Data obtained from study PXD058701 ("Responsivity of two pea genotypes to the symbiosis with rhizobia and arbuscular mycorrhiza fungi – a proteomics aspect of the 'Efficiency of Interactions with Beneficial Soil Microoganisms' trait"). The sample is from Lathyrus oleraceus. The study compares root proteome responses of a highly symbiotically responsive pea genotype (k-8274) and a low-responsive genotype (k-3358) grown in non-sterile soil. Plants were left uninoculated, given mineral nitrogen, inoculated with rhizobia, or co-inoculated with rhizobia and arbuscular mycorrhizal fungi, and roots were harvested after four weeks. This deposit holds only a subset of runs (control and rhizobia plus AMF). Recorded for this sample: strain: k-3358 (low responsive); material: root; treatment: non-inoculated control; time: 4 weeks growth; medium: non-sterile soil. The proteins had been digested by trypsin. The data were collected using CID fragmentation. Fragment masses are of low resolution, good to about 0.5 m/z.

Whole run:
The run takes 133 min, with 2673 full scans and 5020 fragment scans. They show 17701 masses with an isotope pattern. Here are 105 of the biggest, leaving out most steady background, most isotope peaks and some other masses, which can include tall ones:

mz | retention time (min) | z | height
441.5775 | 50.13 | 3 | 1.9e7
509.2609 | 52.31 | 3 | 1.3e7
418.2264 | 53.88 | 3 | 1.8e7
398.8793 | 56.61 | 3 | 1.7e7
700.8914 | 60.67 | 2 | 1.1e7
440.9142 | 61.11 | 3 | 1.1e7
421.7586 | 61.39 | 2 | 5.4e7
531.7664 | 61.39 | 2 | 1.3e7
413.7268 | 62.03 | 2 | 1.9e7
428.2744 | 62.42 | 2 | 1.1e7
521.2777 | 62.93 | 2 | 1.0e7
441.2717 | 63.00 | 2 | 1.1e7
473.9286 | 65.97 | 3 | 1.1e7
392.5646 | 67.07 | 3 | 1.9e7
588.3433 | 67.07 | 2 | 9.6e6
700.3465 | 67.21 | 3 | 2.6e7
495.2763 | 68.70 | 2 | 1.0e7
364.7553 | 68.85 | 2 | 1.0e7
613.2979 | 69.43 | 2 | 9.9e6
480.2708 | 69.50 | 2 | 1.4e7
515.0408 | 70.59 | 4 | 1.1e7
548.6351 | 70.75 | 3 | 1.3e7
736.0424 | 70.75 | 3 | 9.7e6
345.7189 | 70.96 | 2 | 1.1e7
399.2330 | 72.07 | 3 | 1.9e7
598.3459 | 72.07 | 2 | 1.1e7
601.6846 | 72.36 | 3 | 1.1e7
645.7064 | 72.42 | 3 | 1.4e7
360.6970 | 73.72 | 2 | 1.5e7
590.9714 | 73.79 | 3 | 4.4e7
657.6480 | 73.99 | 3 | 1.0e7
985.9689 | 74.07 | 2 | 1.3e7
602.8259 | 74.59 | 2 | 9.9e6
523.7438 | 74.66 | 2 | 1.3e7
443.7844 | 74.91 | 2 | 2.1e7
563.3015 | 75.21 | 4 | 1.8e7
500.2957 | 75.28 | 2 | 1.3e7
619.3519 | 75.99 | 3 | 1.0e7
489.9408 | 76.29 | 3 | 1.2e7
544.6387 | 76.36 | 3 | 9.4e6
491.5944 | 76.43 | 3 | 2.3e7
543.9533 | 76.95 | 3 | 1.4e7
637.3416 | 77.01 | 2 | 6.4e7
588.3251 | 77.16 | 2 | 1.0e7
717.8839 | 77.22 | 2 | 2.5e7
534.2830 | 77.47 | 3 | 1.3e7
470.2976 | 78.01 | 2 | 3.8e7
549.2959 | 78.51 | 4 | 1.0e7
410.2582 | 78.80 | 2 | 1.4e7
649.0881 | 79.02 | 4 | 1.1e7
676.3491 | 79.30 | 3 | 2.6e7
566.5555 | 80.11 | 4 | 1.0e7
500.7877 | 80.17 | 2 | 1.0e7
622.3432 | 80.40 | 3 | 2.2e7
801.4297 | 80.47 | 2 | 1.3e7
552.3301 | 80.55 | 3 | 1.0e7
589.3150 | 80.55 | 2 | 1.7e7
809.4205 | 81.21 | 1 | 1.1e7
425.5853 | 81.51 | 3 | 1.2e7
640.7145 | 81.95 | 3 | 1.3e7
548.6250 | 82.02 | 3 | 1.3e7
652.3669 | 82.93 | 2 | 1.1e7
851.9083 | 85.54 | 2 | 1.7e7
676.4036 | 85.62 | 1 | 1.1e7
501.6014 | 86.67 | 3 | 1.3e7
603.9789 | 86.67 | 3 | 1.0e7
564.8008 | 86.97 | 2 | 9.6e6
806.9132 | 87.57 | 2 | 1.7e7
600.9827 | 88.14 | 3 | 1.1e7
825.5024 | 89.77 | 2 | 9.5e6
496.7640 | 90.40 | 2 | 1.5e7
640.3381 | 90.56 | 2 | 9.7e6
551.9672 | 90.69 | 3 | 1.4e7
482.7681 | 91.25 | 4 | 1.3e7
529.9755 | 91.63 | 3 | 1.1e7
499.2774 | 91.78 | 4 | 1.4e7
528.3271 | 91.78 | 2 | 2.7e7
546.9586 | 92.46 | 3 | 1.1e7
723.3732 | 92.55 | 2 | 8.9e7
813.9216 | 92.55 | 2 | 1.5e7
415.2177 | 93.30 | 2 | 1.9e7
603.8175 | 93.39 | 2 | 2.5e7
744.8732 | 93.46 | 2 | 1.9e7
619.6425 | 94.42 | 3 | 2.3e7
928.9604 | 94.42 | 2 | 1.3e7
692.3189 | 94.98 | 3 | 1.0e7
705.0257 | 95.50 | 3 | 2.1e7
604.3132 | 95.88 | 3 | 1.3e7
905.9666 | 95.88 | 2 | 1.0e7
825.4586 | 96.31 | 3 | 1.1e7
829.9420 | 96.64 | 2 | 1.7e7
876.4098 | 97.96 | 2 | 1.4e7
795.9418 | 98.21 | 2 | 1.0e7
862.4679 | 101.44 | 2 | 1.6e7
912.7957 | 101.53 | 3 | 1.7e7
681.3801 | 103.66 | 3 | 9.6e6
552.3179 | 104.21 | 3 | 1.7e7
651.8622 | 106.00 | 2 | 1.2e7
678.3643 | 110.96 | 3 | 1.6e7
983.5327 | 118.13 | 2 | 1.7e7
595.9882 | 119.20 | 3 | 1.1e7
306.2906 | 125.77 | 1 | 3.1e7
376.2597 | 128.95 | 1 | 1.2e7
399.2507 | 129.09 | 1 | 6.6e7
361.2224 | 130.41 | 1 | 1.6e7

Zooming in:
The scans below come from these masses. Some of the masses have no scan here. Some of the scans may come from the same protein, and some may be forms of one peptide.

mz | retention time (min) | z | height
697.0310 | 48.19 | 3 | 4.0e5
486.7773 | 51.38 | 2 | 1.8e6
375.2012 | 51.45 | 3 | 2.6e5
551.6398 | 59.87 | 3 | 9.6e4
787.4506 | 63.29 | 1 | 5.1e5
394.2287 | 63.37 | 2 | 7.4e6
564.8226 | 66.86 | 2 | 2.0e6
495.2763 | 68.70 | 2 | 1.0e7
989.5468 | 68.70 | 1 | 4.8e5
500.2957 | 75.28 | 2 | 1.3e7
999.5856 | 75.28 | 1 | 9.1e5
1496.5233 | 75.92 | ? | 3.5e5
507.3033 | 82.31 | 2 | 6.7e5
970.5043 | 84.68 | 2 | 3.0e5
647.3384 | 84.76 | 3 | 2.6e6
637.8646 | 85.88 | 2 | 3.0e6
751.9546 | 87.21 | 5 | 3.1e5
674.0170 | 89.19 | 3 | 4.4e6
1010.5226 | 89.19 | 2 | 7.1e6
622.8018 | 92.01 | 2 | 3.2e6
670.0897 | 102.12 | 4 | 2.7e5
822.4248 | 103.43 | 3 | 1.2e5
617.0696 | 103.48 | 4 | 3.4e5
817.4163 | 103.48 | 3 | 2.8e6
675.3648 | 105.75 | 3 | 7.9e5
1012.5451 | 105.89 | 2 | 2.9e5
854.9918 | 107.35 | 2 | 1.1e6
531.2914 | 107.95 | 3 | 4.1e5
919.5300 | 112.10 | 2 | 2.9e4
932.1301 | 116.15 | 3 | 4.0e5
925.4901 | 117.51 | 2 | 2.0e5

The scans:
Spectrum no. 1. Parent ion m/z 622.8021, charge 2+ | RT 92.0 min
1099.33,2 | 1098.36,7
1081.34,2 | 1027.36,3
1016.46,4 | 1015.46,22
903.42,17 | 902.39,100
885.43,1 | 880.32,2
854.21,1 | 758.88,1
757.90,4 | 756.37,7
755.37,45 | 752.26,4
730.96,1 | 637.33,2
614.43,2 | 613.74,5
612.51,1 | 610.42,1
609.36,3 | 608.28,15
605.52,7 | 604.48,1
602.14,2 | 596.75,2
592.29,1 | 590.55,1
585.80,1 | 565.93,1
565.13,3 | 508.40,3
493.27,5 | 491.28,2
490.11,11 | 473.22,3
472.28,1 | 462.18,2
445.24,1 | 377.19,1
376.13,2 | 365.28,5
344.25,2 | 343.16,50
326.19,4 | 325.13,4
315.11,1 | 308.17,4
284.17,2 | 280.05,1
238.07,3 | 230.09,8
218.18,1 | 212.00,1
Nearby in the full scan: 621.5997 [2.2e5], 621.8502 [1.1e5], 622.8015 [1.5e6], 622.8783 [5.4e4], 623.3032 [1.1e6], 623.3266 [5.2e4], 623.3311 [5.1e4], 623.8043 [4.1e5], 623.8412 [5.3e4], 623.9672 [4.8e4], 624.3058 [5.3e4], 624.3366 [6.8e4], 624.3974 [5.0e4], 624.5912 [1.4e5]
Assignment: NDIFFDQFAK
Confidence: confident
Lower-ranked matches: none
Protein: Peroxidase (KIW84_024571, A0A9D4YJN4)
Peak identities: y7 = 902.39; b3 = 343.16; y6 = 755.37; y8 = 1015.46; y7+i = 903.42; y5 = 608.28; b4 = 490.11; b2 = 230.09; y6+i = 756.37; b9 = 1098.36; parent-18^2 = 613.74; y4 = 493.27; y3 = 365.28; y8+i = 1016.46; b3-17 = 326.19; b3-18 = 325.13; b6 = 752.26; y8^2 = 508.40; b4-17 = 473.22; b8 = 1027.36; b7 = 880.32; b5 = 637.33; b4+i = 491.28; b9+i = 1099.33; y2 = 218.18

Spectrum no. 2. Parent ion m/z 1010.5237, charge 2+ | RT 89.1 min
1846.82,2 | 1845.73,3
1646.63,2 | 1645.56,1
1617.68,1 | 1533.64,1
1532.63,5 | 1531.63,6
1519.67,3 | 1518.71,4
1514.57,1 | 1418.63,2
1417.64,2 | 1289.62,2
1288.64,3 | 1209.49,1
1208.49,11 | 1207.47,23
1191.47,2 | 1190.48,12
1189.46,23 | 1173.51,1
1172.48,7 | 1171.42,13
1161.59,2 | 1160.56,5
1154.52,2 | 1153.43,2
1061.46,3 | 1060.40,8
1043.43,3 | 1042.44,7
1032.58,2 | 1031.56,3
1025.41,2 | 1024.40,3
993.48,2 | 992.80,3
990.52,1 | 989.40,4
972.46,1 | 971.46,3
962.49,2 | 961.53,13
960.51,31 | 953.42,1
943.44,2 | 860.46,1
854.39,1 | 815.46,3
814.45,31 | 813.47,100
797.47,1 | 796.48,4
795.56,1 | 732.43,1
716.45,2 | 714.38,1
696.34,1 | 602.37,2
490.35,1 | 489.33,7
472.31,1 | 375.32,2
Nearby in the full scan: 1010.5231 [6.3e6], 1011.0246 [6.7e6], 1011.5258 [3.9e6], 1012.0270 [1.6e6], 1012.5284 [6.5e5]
Assignment: TSTIVTEQEAFPNINSLR
Confidence: confident
Lower-ranked matches: none
Protein: Peroxidase (KIW84_014625, A0A9D5GZU7)
Peak identities: y7 = 813.47; y8 = 960.51; y7+i = 814.45; b11 = 1207.47; b11-18 = 1189.46; y8+i = 961.53; b11+i = 1208.49; b10 = 1060.40; y4 = 489.33; b10-18 = 1042.44; b14 = 1531.63; b14+i = 1532.63; y10 = 1160.56; b9 = 989.40; y13 = 1518.71; y7-17 = 796.48; y9 = 1031.56; b9-18 = 971.46; y11 = 1288.64; b10+i = 1061.46; y13+i = 1519.67; y10+i = 1161.59; y9+i = 1032.58; y11+i = 1289.62; y5 = 602.37; b9+i = 990.52; y7-17+i = 797.47; y4+i = 490.35

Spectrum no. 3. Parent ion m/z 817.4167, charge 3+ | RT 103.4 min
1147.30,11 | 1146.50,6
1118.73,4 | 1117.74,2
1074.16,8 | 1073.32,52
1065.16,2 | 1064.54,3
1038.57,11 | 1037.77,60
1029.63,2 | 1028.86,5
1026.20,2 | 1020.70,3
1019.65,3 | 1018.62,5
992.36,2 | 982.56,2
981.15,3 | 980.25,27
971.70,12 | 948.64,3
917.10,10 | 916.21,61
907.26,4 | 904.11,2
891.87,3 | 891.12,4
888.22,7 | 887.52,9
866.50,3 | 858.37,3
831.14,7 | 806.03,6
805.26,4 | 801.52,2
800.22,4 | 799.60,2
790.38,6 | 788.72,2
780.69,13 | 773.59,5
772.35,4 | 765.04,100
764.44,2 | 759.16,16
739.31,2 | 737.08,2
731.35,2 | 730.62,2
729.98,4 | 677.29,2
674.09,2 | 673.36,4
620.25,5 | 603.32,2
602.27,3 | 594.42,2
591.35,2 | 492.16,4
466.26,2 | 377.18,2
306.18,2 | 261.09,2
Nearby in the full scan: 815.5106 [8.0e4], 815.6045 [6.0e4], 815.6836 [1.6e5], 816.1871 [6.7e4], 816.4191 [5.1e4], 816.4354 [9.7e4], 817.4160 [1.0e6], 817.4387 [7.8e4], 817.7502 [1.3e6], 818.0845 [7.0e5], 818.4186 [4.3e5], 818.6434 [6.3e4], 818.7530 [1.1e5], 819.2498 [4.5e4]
Assignment: SAFADQGLTTLDLVSLSGAHSFGR
Confidence: confident
Lower-ranked matches: none
Protein: a variant or close relative of Peroxidase (KIW84_014625, A0A9D5GZU7)
Peak identities: y22^3 = 765.04; y18^2 = 916.21; y20^2 = 1037.77; y21^2 = 1073.32; y19^2 = 980.25; y22-18^3 or y22-17^3 = 759.16; y15^2 = 780.69; y17^2 = 887.52; y16^2 = 831.14; b8 = 790.38; b6 = 620.25; y10 = 1018.62; y13^2 = 673.36; b5 = 492.16; y14^2 = 729.98; y10+i = 1019.65; y7 = 731.35; b3 = 306.18; b4 = 377.18; b7 = 677.29; y4 = 466.26

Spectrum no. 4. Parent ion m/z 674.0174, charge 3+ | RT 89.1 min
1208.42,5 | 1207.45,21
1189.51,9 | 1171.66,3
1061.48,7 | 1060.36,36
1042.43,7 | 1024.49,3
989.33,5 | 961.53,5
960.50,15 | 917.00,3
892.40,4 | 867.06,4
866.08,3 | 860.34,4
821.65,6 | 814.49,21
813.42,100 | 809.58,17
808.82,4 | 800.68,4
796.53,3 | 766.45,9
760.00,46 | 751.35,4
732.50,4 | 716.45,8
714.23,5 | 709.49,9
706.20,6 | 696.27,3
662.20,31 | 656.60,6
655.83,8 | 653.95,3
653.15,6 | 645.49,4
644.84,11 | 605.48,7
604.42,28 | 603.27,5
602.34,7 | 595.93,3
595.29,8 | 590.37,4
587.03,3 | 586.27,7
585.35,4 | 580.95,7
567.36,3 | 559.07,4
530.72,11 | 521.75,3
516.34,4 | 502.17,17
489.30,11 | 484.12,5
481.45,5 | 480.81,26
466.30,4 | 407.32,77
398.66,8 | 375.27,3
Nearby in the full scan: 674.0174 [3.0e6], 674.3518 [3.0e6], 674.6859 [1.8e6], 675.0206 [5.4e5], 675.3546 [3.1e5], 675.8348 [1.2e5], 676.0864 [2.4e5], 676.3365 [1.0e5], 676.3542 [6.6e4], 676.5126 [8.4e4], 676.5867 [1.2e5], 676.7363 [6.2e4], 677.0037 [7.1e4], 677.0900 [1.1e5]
Same neutral mass as scan 2, at another charge and at about the same time. Recurring here: scan 2's b9, b10, b11, y4, y5, y7 and y8.
Assignment: TSTIVTEQEAFPNINSLR
Confidence: confident
Lower-ranked matches: none
Protein: Peroxidase (KIW84_014625, A0A9D5GZU7)
Peak identities: y7 = 813.42; y7^2 = 407.32; y13^2 = 760.00; b10 = 1060.36; b11^2 = 604.42; y8^2 = 480.81; y7+i = 814.49; b11 = 1207.45; b5 = 502.17; y14^2 = 809.58; y8 = 960.50; b10^2 = 530.72; y4 = 489.30; y11^2 = 644.84; y12^2 = 709.49; b14^2 = 766.45; b11-18 = 1189.51; b11-18^2 = 595.29; y6 = 716.45; b10+i = 1061.48; y5 = 602.34; y10^2 = 580.95; b9 = 989.33; b11+i = 1208.42; y8+i = 961.53; b7 = 732.50; b8 = 860.34; y9^2 = 516.34; y3 = 375.27; y15^2 = 866.08

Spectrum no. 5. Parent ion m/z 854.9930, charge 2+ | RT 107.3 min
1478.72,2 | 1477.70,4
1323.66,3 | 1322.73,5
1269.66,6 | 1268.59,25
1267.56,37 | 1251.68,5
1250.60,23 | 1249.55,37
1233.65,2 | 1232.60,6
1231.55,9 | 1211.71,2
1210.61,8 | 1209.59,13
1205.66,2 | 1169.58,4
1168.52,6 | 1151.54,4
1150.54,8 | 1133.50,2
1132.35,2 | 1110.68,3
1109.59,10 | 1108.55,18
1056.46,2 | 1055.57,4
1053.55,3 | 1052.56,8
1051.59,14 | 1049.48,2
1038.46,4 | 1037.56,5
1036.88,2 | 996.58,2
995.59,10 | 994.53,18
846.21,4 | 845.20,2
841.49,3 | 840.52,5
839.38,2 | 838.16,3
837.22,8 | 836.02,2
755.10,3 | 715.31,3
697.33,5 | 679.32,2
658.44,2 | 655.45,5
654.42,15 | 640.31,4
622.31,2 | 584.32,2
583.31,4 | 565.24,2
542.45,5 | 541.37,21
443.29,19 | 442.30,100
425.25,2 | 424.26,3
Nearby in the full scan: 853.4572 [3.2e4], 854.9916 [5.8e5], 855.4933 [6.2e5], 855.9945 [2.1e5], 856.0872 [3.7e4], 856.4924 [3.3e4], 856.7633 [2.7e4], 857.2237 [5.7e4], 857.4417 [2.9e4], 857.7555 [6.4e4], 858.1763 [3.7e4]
Assignment: ISSVLTGGPGWLVPLGR
Confidence: confident
Lower-ranked matches: none
Protein: Peroxidase (KIW84_014625, A0A9D5GZU7)
Peak identities: y4 = 442.30; b13-18 = 1249.55; b13 = 1267.56; b13+i = 1268.59; b13-18+i = 1250.60; y5 = 541.37; y4+i = 443.29; y11 = 1108.55; y9 = 994.53; y6 = 654.42; y10 = 1051.59; y12 = 1209.59; y11+i = 1109.59; y9+i = 995.59; y10+i = 1052.56; y12+i = 1210.61; b12-18 = 1150.54; b12 = 1168.52; y7 = 840.52; y5+i = 542.45; b11-18 = 1037.56; b8-18 = 697.33; y13 = 1322.73; y6+i = 655.45; b12+i = 1169.58; b12-18+i = 1151.54; b11-18+i = 1038.46; b11 = 1055.57; b6-18 = 583.31; b7-18 = 640.31; b15 = 1477.70; b8 = 715.31; y15^2 = 755.10; y4-18 = 424.26; y13+i = 1323.66; b11+i = 1056.46; b7 = 658.44; b15+i = 1478.72

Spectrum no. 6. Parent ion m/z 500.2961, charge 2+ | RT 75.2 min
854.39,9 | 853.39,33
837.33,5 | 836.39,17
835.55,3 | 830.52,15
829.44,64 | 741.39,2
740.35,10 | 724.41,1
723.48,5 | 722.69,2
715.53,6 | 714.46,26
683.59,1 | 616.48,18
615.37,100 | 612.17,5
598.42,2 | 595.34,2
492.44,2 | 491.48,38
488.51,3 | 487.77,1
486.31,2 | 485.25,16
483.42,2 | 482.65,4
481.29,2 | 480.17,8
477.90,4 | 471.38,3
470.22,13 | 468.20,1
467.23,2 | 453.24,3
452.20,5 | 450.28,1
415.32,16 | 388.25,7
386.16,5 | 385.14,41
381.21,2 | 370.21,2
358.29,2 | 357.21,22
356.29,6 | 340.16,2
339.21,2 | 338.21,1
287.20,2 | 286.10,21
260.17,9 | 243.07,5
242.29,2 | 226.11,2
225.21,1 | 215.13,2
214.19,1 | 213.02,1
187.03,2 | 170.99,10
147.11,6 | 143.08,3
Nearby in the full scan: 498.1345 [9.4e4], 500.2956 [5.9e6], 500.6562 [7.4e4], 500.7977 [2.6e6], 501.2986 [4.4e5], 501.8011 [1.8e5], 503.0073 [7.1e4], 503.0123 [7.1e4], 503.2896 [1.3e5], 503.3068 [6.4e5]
Assignment: GLDVINQIK
Confidence: confident
Lower-ranked matches: none
Protein: Peroxidase (KIW84_014625, A0A9D5GZU7)
Peak identities: y5 = 615.37; y7 = 829.44; b4 = 385.14; parent-18^2 = 491.48; b8 = 853.39; y6 = 714.46; a4 = 357.21; b3 = 286.10; y5+i = 616.48; b8-17 = 836.39; y4-17 = 485.25; y7^2 = 415.32; y7+i = 830.52; a5 = 470.22; b2 = 170.99; b7 = 740.35; y2 = 260.17; b8+i = 854.39; b5-18 = 480.17; y3 = 388.25; y6+i = 715.53; y1 = 147.11; b6 = 612.17; b7-17 = 723.48; b4+i = 386.16; b8-17+i = 837.33; b8-18 = 835.55; a2 = 143.08; b5-18+i = 481.29; y4-17+i = 486.31; b7+i = 741.39; b7-17+i = 724.41

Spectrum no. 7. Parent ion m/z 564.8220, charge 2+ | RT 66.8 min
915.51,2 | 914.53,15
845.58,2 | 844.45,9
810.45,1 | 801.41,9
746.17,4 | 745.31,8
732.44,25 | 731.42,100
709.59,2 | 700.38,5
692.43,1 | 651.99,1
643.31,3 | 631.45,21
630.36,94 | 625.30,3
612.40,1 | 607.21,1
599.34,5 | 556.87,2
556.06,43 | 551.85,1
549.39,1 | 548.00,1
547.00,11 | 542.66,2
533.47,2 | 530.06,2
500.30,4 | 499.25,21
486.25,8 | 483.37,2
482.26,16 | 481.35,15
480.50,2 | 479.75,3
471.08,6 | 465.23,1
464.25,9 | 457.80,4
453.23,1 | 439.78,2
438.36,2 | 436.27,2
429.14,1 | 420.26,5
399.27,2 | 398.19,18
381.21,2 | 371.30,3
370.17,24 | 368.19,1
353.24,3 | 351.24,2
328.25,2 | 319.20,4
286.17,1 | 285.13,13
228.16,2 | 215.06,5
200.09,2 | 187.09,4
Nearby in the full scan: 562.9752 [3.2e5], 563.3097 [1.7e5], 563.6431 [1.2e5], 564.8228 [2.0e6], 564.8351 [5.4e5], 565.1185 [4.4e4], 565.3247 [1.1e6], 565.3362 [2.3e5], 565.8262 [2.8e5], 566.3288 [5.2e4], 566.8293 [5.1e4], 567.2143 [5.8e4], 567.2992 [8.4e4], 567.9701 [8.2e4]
Assignment: LGNITPLTGSR
Confidence: confident
Lower-ranked matches: none
Protein: Peroxidase (KIW84_024571, A0A9D4YJN4)
Peak identities: y7 = 731.42; y6 = 630.36; parent-18^2 = 556.06; y7+i = 732.44; a4 = 370.17; y6+i = 631.45; b5 = 499.25; b4 = 398.19; b5-17 = 482.26; b5-18 = 481.35; b3 = 285.13; y8 = 844.45; y4 = 420.26; b5+i = 500.30; y3 = 319.20; y9^2 = 479.75; b5-17+i = 483.37; y8+i = 845.58; b4+i = 399.27

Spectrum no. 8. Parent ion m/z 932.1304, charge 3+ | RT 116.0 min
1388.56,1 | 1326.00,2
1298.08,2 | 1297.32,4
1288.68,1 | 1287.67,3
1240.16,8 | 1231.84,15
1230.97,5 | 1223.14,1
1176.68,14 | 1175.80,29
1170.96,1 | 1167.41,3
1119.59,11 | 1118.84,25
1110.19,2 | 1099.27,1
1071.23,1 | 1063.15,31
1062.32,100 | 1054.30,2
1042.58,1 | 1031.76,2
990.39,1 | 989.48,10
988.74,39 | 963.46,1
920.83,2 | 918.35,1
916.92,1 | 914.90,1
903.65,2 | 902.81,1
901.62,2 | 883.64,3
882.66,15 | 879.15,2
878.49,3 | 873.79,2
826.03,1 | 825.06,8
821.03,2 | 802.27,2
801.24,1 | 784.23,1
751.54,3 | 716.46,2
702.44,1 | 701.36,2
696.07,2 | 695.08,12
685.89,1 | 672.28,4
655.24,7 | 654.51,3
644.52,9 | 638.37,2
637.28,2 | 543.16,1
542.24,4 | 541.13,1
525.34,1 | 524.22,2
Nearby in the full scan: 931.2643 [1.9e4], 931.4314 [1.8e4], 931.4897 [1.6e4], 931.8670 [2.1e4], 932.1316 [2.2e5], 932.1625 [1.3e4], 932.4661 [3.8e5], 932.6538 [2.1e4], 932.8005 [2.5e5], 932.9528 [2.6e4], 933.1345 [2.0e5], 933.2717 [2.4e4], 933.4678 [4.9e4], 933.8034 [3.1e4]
Assignment: SGGDQNLFVLDFITPVKFDNNYYK
Confidence: confident
Lower-ranked matches: none
Protein: Peroxidase (KIW84_024571, A0A9D4YJN4)
Peak identities: y17^2 = 1062.32; y16^2 = 988.74; y19^2 = 1175.80; y18^2 = 1118.84; y14^2 = 882.66; y11^2 or b13-18^2 = 695.08; y10^2 = 644.52; y13^2 = 825.06; b7-17 = 655.24; b6-17 = 542.24; b7 = 672.28; y21^2 = 1297.32; y10 = 1287.67; y12^2 = 751.54; b10 = 1031.76; y5 = 701.36; y10+i = 1288.68; b6-17+i = 543.16

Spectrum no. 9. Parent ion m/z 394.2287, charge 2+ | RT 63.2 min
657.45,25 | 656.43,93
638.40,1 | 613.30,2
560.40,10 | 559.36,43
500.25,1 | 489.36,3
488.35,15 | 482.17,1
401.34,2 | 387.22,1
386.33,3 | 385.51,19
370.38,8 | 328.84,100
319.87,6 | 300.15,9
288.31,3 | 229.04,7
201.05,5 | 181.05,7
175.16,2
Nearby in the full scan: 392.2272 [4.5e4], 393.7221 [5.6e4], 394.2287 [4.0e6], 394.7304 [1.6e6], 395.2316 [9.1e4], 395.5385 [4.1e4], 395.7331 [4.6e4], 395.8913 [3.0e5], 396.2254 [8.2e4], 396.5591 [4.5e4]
Assignment: MPASLIR
Confidence: confident
Lower-ranked matches: none
Protein: Peroxidase (KIW84_014625, A0A9D5GZU7)
Peak identities: y6^2 = 328.84; y6 = 656.43; y5 = 559.36; y6+i = 657.45; parent-18^2 = 385.51; y4 = 488.35; y5+i = 560.40; b3 = 300.15; b2 = 229.04; y6-18^2 = 319.87; a2 = 201.05; y2 = 288.31; y4+i = 489.36; y1 = 175.16; y3 = 401.34; b6 = 613.30; y6-18 = 638.40; b5 = 500.25; b4 = 387.22

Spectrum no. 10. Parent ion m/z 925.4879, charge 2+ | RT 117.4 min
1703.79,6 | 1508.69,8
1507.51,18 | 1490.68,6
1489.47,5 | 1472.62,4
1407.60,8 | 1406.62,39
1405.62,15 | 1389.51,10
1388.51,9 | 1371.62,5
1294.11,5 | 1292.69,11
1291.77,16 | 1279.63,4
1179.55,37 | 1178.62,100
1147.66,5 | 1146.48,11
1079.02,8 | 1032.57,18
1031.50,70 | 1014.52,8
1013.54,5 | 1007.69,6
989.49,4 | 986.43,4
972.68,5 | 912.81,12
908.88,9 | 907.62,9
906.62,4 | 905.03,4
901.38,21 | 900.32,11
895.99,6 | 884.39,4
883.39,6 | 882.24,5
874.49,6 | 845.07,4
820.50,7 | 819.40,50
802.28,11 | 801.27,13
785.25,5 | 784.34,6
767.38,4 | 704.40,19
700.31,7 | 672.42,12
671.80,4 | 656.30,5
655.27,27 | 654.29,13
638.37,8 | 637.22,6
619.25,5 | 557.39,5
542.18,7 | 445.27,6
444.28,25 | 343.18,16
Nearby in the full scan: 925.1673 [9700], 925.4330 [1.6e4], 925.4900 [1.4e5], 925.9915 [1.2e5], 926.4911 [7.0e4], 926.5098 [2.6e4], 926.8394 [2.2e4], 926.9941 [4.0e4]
Assignment: SGGDQNLFVLDFITPVK
Confidence: confident
Lower-ranked matches: none
Protein: Peroxidase (KIW84_024571, A0A9D4YJN4)
Peak identities: y10 = 1178.62; y9 or b10 = 1031.50; y7 = 819.40; b13 = 1406.62; y10+i = 1179.55; b7-17 = 655.27; y4 = 444.28; b9-17 = 901.38; y6 = 704.40; y11 = 1291.77; y3 = 343.18; y12 = 1405.62; b8-18 = 801.27; b7-18 = 654.29; b7 = 672.42; b11 = 1146.48; b9-18 = 900.32; y11+i = 1292.69; y9-17 or b10-17 = 1014.52; b13+i = 1407.60; y7+i = 820.50; b6-17 = 542.18; b16 = 1703.79; y4+i = 445.27; b14-17 = 1490.68; y5 = 557.39; b11+i = 1147.66; b7-17+i = 656.30; y13^2 = 767.38

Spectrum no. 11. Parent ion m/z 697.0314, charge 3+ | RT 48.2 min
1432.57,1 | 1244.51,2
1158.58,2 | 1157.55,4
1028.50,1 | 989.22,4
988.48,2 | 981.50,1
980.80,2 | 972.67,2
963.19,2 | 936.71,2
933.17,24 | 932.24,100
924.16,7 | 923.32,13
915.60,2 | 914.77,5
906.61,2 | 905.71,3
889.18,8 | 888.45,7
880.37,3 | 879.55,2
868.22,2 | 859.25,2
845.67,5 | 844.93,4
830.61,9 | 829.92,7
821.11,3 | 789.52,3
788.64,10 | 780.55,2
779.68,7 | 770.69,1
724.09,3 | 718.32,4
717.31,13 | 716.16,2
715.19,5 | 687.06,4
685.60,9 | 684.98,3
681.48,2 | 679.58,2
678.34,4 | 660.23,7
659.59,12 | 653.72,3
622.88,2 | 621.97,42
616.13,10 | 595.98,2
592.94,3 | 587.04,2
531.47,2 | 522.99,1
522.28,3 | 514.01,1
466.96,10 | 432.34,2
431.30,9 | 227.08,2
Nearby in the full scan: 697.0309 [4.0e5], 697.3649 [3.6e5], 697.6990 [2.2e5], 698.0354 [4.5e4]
Assignment: ILSSIEQKEESKGNDVNAK
Confidence: confident
Lower-ranked matches: none
Protein: 14-3-3 domain-containing protein (KIW84_057614, A0A9D4X6D3)
Peak identities: y17^2 or y9 = 932.24; y17^3 = 621.97; y7 = 717.31; y17-18^2 or y17-17^2 = 923.32; y18^3 or y12^2 = 659.59; y9^2 = 466.96; y17-17^3 or y17-18^3 = 616.13; y14^2 = 788.64; y4 = 431.30; b15^2 = 829.92; y16^2 = 888.45; y6 = 660.23; b10 = 1157.55; y7+i = 718.32; y15^2 = 844.93; b12^2 = 687.06; y10-18^2 = 522.28; b15-18^2 = 821.11; y13^2 = 724.09; y18^2 = 988.48; y10^2 = 531.47; b10+i = 1158.58; b17^2 = 936.71; y4+i = 432.34; b9 = 1028.50

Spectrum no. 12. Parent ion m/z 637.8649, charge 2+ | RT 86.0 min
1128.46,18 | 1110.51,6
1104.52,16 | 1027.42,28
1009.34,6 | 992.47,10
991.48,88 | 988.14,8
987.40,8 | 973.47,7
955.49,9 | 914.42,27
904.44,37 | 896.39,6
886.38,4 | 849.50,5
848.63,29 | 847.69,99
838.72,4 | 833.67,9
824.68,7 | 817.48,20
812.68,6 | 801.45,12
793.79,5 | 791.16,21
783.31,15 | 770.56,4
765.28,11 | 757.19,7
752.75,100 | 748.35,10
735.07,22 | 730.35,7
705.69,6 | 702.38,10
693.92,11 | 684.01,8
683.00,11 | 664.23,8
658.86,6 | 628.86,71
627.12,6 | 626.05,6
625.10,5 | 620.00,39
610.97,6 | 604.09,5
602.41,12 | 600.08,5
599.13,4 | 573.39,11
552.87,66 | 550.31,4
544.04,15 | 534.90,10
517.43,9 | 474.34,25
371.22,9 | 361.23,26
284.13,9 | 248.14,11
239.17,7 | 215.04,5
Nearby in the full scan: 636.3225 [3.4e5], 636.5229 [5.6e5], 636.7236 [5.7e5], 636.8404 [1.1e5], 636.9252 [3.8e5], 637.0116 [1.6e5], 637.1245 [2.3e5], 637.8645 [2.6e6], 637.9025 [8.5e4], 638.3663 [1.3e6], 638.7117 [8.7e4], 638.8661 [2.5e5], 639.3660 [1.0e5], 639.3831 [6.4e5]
Assignment: GLLSSDEVLLTK
Confidence: confident
Lower-ranked matches: none
Protein: Peroxidase (KIW84_024571, A0A9D4YJN4)
Peak identities: y9 = 991.48; parent-18^2 = 628.86; y10^2 = 552.87; y8 = 904.44; b10 = 1027.42; b9 = 914.42; y3 = 361.23; y4 = 474.34; y7 = 817.48; b11 = 1128.46; y10 = 1104.52; b8-18 = 783.31; b8 = 801.45; y5 = 573.39; y2 = 248.14; y9+i = 992.47; y6 = 702.38; b3 = 284.13; b4 = 371.22; y9-18 = 973.47; b9-18 = 896.39; b11-18 = 1110.51

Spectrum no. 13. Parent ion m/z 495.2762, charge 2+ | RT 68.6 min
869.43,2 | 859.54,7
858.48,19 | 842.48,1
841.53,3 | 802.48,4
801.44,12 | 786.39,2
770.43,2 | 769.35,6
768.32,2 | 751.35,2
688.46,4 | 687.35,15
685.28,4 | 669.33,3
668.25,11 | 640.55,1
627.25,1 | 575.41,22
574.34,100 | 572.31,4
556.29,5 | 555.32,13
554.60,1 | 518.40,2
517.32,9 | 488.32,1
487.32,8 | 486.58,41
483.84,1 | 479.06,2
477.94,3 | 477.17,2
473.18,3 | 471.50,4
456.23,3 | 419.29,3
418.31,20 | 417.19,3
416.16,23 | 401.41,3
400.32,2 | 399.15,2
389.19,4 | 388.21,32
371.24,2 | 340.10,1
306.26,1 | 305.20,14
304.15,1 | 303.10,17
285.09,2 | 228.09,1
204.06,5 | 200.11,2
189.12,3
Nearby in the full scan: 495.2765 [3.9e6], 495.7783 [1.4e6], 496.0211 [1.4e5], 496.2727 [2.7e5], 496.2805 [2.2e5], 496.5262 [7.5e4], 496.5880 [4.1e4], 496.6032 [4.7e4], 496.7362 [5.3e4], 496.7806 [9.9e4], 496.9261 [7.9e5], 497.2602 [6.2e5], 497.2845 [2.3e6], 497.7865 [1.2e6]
Assignment: MGNIGVLTGK
Confidence: confident
Lower-ranked matches: none
Protein: Peroxidase (KIW84_014625, A0A9D5GZU7)
Peak identities: y6 = 574.34; parent-18^2 = 486.58; a4 = 388.21; b4 = 416.16; y6+i = 575.41; y4 = 418.31; y9 = 858.48; b3 = 303.10; y7 = 687.35; y3 = 305.20; b6-17 = 555.32; y8 = 801.44; b7-17 = 668.25; y5 = 517.32; y9+i = 859.54; b8-17 = 769.35; y2 = 204.06; y7+i = 688.46; y8+i = 802.48; b7 = 685.28; b6 = 572.31; b5 = 473.18; b4+i = 417.19; b5-17 = 456.23; y4+i = 419.29; b2 = 189.12; y9-17 = 841.53; b8 = 786.39; b8-17+i = 770.43; y5+i = 518.40; y9-17+i = 842.48

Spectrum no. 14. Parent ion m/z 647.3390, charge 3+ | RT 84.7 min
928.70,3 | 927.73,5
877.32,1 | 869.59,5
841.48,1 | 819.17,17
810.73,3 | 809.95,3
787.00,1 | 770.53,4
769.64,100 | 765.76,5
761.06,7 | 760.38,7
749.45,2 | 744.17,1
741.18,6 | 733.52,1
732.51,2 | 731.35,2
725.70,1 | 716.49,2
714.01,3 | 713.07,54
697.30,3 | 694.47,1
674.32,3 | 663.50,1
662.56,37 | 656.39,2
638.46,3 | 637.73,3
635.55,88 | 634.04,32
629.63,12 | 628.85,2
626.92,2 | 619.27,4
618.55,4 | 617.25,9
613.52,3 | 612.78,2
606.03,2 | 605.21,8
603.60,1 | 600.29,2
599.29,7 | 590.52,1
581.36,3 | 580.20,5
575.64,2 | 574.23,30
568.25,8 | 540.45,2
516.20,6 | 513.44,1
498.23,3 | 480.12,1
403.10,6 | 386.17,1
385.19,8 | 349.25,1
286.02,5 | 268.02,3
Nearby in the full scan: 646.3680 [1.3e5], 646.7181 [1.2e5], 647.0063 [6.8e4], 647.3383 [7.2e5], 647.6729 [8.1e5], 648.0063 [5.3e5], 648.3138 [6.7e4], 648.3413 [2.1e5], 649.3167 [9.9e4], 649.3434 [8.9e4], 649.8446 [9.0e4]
Assignment: DSTVLTGGPNWDVPLGRR
Confidence: fairly confident
Lower-ranked matches: none
Protein: Peroxidase (KIW84_024571, A0A9D4YJN4)
Peak identities: y14^2 = 769.64; y13^2 = 713.07; y12^2 = 662.56; y11^2 = 634.04; y15^2 = 819.17; b6 = 617.25; y10^2 = 605.21; b4-18 = 385.19; b6-18 = 599.29; b4 = 403.10; b5 = 516.20; y16^2 = 869.59; b3-18 = 286.02; y6 = 697.30; b7 = 674.32; b5-18 = 498.23; b6-18+i = 600.29; b4-18+i = 386.17

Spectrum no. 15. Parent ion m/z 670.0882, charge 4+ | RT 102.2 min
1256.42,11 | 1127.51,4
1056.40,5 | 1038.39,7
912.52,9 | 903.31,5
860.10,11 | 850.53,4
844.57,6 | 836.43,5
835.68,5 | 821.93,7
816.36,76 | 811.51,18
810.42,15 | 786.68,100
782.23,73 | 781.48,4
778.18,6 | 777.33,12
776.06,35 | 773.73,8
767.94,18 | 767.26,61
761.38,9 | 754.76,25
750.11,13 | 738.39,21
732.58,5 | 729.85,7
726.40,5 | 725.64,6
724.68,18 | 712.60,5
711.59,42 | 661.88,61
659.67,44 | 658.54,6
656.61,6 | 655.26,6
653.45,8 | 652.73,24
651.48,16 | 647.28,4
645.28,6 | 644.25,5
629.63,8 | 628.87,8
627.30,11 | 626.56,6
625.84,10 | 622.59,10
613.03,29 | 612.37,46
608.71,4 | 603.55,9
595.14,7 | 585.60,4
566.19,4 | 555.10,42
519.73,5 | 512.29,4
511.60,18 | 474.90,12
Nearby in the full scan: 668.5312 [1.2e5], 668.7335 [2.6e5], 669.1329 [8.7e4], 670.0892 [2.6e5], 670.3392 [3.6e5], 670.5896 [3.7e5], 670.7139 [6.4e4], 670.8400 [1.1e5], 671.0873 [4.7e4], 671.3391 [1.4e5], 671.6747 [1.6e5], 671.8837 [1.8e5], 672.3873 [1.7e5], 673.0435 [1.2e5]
Assignment: none found

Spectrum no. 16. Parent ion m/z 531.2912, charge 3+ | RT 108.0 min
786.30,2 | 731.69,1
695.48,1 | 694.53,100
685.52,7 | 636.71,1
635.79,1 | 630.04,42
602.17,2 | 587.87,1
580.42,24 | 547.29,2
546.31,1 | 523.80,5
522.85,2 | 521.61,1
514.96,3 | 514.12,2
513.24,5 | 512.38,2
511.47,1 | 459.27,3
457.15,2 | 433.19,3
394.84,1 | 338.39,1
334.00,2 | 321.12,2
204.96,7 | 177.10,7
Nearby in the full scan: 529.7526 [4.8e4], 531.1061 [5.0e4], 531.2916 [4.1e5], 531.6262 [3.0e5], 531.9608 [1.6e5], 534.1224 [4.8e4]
Assignment: GFEVIEEIKSALEK
Confidence: confident
Lower-ranked matches: none
Protein: Peroxidase (KIW84_024571, A0A9D4YJN4)
Peak identities: y12^2 = 694.53; y11^2 = 630.04; y10^2 = 580.42; y12-18^2 = 685.52; a2 = 177.10; b2 = 204.96; b4 = 433.19; b11^2 = 602.17

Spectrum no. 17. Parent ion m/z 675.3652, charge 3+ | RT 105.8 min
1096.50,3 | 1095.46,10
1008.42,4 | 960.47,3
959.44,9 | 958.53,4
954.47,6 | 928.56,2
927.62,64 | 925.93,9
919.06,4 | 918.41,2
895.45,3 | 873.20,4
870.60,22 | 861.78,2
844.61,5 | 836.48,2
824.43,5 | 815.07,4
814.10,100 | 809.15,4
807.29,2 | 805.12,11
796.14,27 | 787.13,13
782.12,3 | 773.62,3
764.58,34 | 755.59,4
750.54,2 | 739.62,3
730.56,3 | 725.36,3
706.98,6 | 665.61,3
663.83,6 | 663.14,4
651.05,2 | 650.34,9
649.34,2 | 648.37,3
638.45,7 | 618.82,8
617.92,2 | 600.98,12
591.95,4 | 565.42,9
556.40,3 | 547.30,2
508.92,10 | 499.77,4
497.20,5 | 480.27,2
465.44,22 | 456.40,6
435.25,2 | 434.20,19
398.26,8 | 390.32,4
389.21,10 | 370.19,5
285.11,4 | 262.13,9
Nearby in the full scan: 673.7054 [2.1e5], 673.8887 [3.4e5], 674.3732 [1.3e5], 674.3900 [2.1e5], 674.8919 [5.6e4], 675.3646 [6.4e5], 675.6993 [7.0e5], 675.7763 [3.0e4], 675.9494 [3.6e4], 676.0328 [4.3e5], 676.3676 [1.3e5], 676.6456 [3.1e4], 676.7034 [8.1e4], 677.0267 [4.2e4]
Assignment: GLNIVDLVALSGSHTIGDSR
Confidence: confident
Lower-ranked matches: none
Protein: Peroxidase (KIW84_024571, A0A9D4YJN4)
Peak identities: y16^2 = 814.10; y18^2 = 927.62; y15^2 = 764.58; b16^2 = 796.14; y17^2 = 870.60; y9^2 = 465.44; y4 = 434.20; b16-18^2 = 787.13; y12^2 = 600.98; y16-18^2 = 805.12; y10^2 = 508.92; b11 = 1095.46; y13^2 = 650.34; y11^2 = 565.42; y2 = 262.13; b19^2 = 925.93; y18^3 = 618.82; b4 = 398.26; y14^2 = 706.98; b5 = 497.20; b3 = 285.11; b15^2 = 739.62; b11+i = 1096.50; b9 = 895.45; y6 = 648.37; b7 = 725.36; b5-17 = 480.27; y4+i = 435.25; y5 = 547.30

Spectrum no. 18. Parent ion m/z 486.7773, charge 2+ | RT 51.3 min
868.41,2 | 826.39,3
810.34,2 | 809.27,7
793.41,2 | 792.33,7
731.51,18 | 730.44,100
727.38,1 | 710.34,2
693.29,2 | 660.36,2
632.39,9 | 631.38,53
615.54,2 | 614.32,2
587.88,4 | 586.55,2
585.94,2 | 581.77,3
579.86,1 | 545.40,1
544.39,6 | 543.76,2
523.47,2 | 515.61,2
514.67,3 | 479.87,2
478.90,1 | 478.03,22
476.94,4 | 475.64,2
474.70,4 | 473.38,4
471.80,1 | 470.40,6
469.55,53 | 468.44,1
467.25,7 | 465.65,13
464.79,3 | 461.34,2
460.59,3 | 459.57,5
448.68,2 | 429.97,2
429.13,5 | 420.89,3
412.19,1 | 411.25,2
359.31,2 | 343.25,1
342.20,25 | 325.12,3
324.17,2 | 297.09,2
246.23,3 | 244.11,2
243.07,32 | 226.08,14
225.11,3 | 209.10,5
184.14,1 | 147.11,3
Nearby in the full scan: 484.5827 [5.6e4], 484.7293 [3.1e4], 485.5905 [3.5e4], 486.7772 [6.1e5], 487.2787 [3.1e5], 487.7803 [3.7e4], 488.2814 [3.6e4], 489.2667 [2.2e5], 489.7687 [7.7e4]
Assignment: NQVSANLVK
Confidence: confident
Lower-ranked matches: none
Protein: Peroxidase (KIW84_024571, A0A9D4YJN4)
Peak identities: y7 = 730.44; y6 = 631.38; b2 = 243.07; b3 = 342.20; parent-18^2 = 478.03; y7+i = 731.51; b2-17 = 226.08; y6+i = 632.39; y5 = 544.39; b4 = 429.13; y4 = 473.38; b3-17 = 325.12; y2 = 246.23; b2-18 = 225.11; b8 = 826.39; y1 = 147.11; b7-17 = 710.34; y5+i = 545.40

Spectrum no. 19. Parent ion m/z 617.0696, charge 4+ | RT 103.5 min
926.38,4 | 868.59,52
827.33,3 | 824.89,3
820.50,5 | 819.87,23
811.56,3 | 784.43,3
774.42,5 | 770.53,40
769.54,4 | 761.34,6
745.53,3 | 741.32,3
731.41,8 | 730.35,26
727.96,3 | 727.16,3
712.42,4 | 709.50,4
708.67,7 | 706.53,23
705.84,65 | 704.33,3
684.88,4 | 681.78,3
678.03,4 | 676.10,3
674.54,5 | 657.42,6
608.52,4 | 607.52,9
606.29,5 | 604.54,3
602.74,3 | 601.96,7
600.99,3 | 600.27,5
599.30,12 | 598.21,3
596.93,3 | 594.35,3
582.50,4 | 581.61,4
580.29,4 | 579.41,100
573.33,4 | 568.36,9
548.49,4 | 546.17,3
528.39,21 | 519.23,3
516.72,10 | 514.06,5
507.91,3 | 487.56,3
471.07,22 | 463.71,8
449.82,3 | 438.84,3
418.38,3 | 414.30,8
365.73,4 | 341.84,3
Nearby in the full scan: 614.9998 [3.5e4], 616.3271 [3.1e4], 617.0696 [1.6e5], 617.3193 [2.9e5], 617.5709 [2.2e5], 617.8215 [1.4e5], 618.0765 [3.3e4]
Assignment: LKEMDLPVEPYEWYLDLRR
Confidence: fairly confident
Lower-ranked matches: none
Protein: asparagine--tRNA ligase (KIW84_070547, A0A9D4VGH7)
Peak identities: y13^3 = 579.41; y10^2 = 705.84; y13^2 = 868.59; y11^2 = 770.53; b6 = 730.35; y12^2 = 819.87; y10^3 = 471.07; b9^2 = 528.39; b5-18 = 599.30; b8^2 = 463.71; b6+i = 731.41

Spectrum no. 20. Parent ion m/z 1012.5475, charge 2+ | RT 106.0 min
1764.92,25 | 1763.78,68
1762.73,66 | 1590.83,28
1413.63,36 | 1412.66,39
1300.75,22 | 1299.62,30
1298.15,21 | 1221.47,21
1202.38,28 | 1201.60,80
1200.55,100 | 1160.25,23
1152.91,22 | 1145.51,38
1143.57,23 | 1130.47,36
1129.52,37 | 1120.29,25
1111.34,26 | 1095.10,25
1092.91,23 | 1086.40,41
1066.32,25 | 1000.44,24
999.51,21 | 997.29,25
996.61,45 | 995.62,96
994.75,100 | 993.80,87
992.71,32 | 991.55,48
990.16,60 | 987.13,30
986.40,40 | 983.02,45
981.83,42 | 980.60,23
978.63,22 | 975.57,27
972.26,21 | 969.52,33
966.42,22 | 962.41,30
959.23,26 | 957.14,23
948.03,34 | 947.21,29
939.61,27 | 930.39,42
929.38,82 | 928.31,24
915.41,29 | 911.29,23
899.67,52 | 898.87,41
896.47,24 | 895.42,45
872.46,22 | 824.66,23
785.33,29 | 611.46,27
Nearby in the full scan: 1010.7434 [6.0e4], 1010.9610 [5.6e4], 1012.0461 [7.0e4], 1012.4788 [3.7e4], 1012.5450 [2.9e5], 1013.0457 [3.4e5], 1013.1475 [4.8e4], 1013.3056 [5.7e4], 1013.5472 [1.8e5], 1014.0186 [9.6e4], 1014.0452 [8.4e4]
Assignment: GLNIVDLVALSGSHTIGDSR
Confidence: fairly confident
Lower-ranked matches: none
Protein: Peroxidase (KIW84_024571, A0A9D4YJN4)
Peak identities: y12 = 1200.55; y9 = 929.38; y12+i = 1201.60; b18+i = 1763.78; b18 = 1762.73; b10-17 = 991.55; b9 = 895.42; y9+i = 930.39; y14 = 1412.66; y11 = 1129.52; y14+i = 1413.63; b10-17+i = 992.71; y13 = 1299.62; y7 = 785.33; b16 = 1590.83; b9+i = 896.47; y9-18 = 911.29; y13+i = 1300.75; y8 = 872.46

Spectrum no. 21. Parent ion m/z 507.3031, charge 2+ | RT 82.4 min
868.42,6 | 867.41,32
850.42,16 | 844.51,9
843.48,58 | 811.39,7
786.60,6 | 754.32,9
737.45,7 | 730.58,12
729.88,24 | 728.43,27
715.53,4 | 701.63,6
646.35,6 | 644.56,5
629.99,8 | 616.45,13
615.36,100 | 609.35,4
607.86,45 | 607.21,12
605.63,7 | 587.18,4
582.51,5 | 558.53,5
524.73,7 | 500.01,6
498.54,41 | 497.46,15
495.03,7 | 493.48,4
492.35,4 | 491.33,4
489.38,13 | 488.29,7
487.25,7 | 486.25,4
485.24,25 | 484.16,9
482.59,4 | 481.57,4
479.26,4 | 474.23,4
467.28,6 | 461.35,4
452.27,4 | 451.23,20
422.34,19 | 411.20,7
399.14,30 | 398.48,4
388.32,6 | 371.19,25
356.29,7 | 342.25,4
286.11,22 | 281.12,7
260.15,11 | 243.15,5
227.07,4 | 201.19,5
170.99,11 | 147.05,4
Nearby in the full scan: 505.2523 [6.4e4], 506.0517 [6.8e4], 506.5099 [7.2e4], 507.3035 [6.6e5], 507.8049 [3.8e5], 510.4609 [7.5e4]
Assignment: GLDIINQIK
Confidence: confident
Lower-ranked matches: none
Protein: a variant or close relative of Peroxidase (KIW84_014625, A0A9D5GZU7)
Peak identities: y5 = 615.36; y7 = 843.48; parent-18^2 = 498.54; b8 = 867.41; b4 = 399.14; y6 = 728.43; y4-17 = 485.24; y3-17 or a4 = 371.19; b3 = 286.11; y7^2 = 422.34; b8-17 = 850.42; y5+i = 616.45; y2 = 260.15; b2 = 170.99; y7+i = 844.51; b7 = 754.32; y3 = 388.32; b8+i = 868.42; y2-17 = 243.15; b6-17 = 609.35; y4-17+i = 486.25; y1 = 147.05

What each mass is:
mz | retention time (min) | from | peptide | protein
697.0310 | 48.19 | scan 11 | ILSSIEQKEESKGNDVNAK | 14-3-3 domain-containing protein (A0A9D4X6D3)
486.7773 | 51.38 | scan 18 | NQVSANLVK | Peroxidase (A0A9D4YJN4)
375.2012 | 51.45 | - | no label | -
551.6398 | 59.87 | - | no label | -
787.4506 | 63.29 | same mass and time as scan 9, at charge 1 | MPASLIR | Peroxidase (A0A9D5GZU7)
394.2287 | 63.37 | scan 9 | MPASLIR | Peroxidase (A0A9D5GZU7)
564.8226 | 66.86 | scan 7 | LGNITPLTGSR | Peroxidase (A0A9D4YJN4)
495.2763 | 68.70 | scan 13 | MGNIGVLTGK | Peroxidase (A0A9D5GZU7)
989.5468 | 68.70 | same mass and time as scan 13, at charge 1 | MGNIGVLTGK | Peroxidase (A0A9D5GZU7)
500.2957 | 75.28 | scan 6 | GLDVINQIK | Peroxidase (A0A9D5GZU7)
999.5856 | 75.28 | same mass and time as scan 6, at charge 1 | GLDVINQIK | Peroxidase (A0A9D5GZU7)
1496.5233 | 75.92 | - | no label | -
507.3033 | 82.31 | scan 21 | GLDIINQIK | a variant or close relative of Peroxidase (A0A9D5GZU7)
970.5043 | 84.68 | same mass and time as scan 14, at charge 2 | DSTVLTGGPNWDVPLGRR | Peroxidase (A0A9D4YJN4)
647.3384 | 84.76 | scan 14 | DSTVLTGGPNWDVPLGRR | Peroxidase (A0A9D4YJN4)
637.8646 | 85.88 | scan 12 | GLLSSDEVLLTK | Peroxidase (A0A9D4YJN4)
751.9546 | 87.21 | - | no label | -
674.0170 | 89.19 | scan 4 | TSTIVTEQEAFPNINSLR | Peroxidase (A0A9D5GZU7)
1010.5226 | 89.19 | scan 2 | TSTIVTEQEAFPNINSLR | Peroxidase (A0A9D5GZU7)
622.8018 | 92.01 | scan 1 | NDIFFDQFAK | Peroxidase (A0A9D4YJN4)
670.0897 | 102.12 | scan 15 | no label | -
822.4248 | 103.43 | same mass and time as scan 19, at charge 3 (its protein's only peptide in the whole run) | LKEMDLPVEPYEWYLDLRR | asparagine--tRNA ligase (A0A9D4VGH7) (rests on one peptide)
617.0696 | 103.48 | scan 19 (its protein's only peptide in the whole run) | LKEMDLPVEPYEWYLDLRR | asparagine--tRNA ligase (A0A9D4VGH7) (rests on one peptide)
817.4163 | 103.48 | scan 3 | SAFADQGLTTLDLVSLSGAHSFGR | a variant or close relative of Peroxidase (A0A9D5GZU7)
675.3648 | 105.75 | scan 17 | GLNIVDLVALSGSHTIGDSR | Peroxidase (A0A9D4YJN4)
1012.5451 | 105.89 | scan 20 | GLNIVDLVALSGSHTIGDSR | Peroxidase (A0A9D4YJN4)
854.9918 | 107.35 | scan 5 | ISSVLTGGPGWLVPLGR | Peroxidase (A0A9D5GZU7)
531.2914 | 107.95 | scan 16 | GFEVIEEIKSALEK | Peroxidase (A0A9D4YJN4)
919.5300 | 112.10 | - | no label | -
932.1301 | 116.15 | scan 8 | SGGDQNLFVLDFITPVKFDNNYYK | Peroxidase (A0A9D4YJN4)
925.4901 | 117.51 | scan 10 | SGGDQNLFVLDFITPVK | Peroxidase (A0A9D4YJN4)

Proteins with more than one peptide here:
- Scans 1, 7, 8, 10, 12, 14, 16, 17, 18 and 20: 9 peptides of Peroxidase (KIW84_024571, A0A9D4YJN4). These scans cover residues 104-117, 135-152, 184-203, 239-262, 269-289, 295-304 and 309-319 of its 331 residues.
- Scans 2, 3, 4, 5, 6, 9, 13 and 21: 7 peptides of Peroxidase (KIW84_014625, A0A9D5GZU7) or of its close relatives.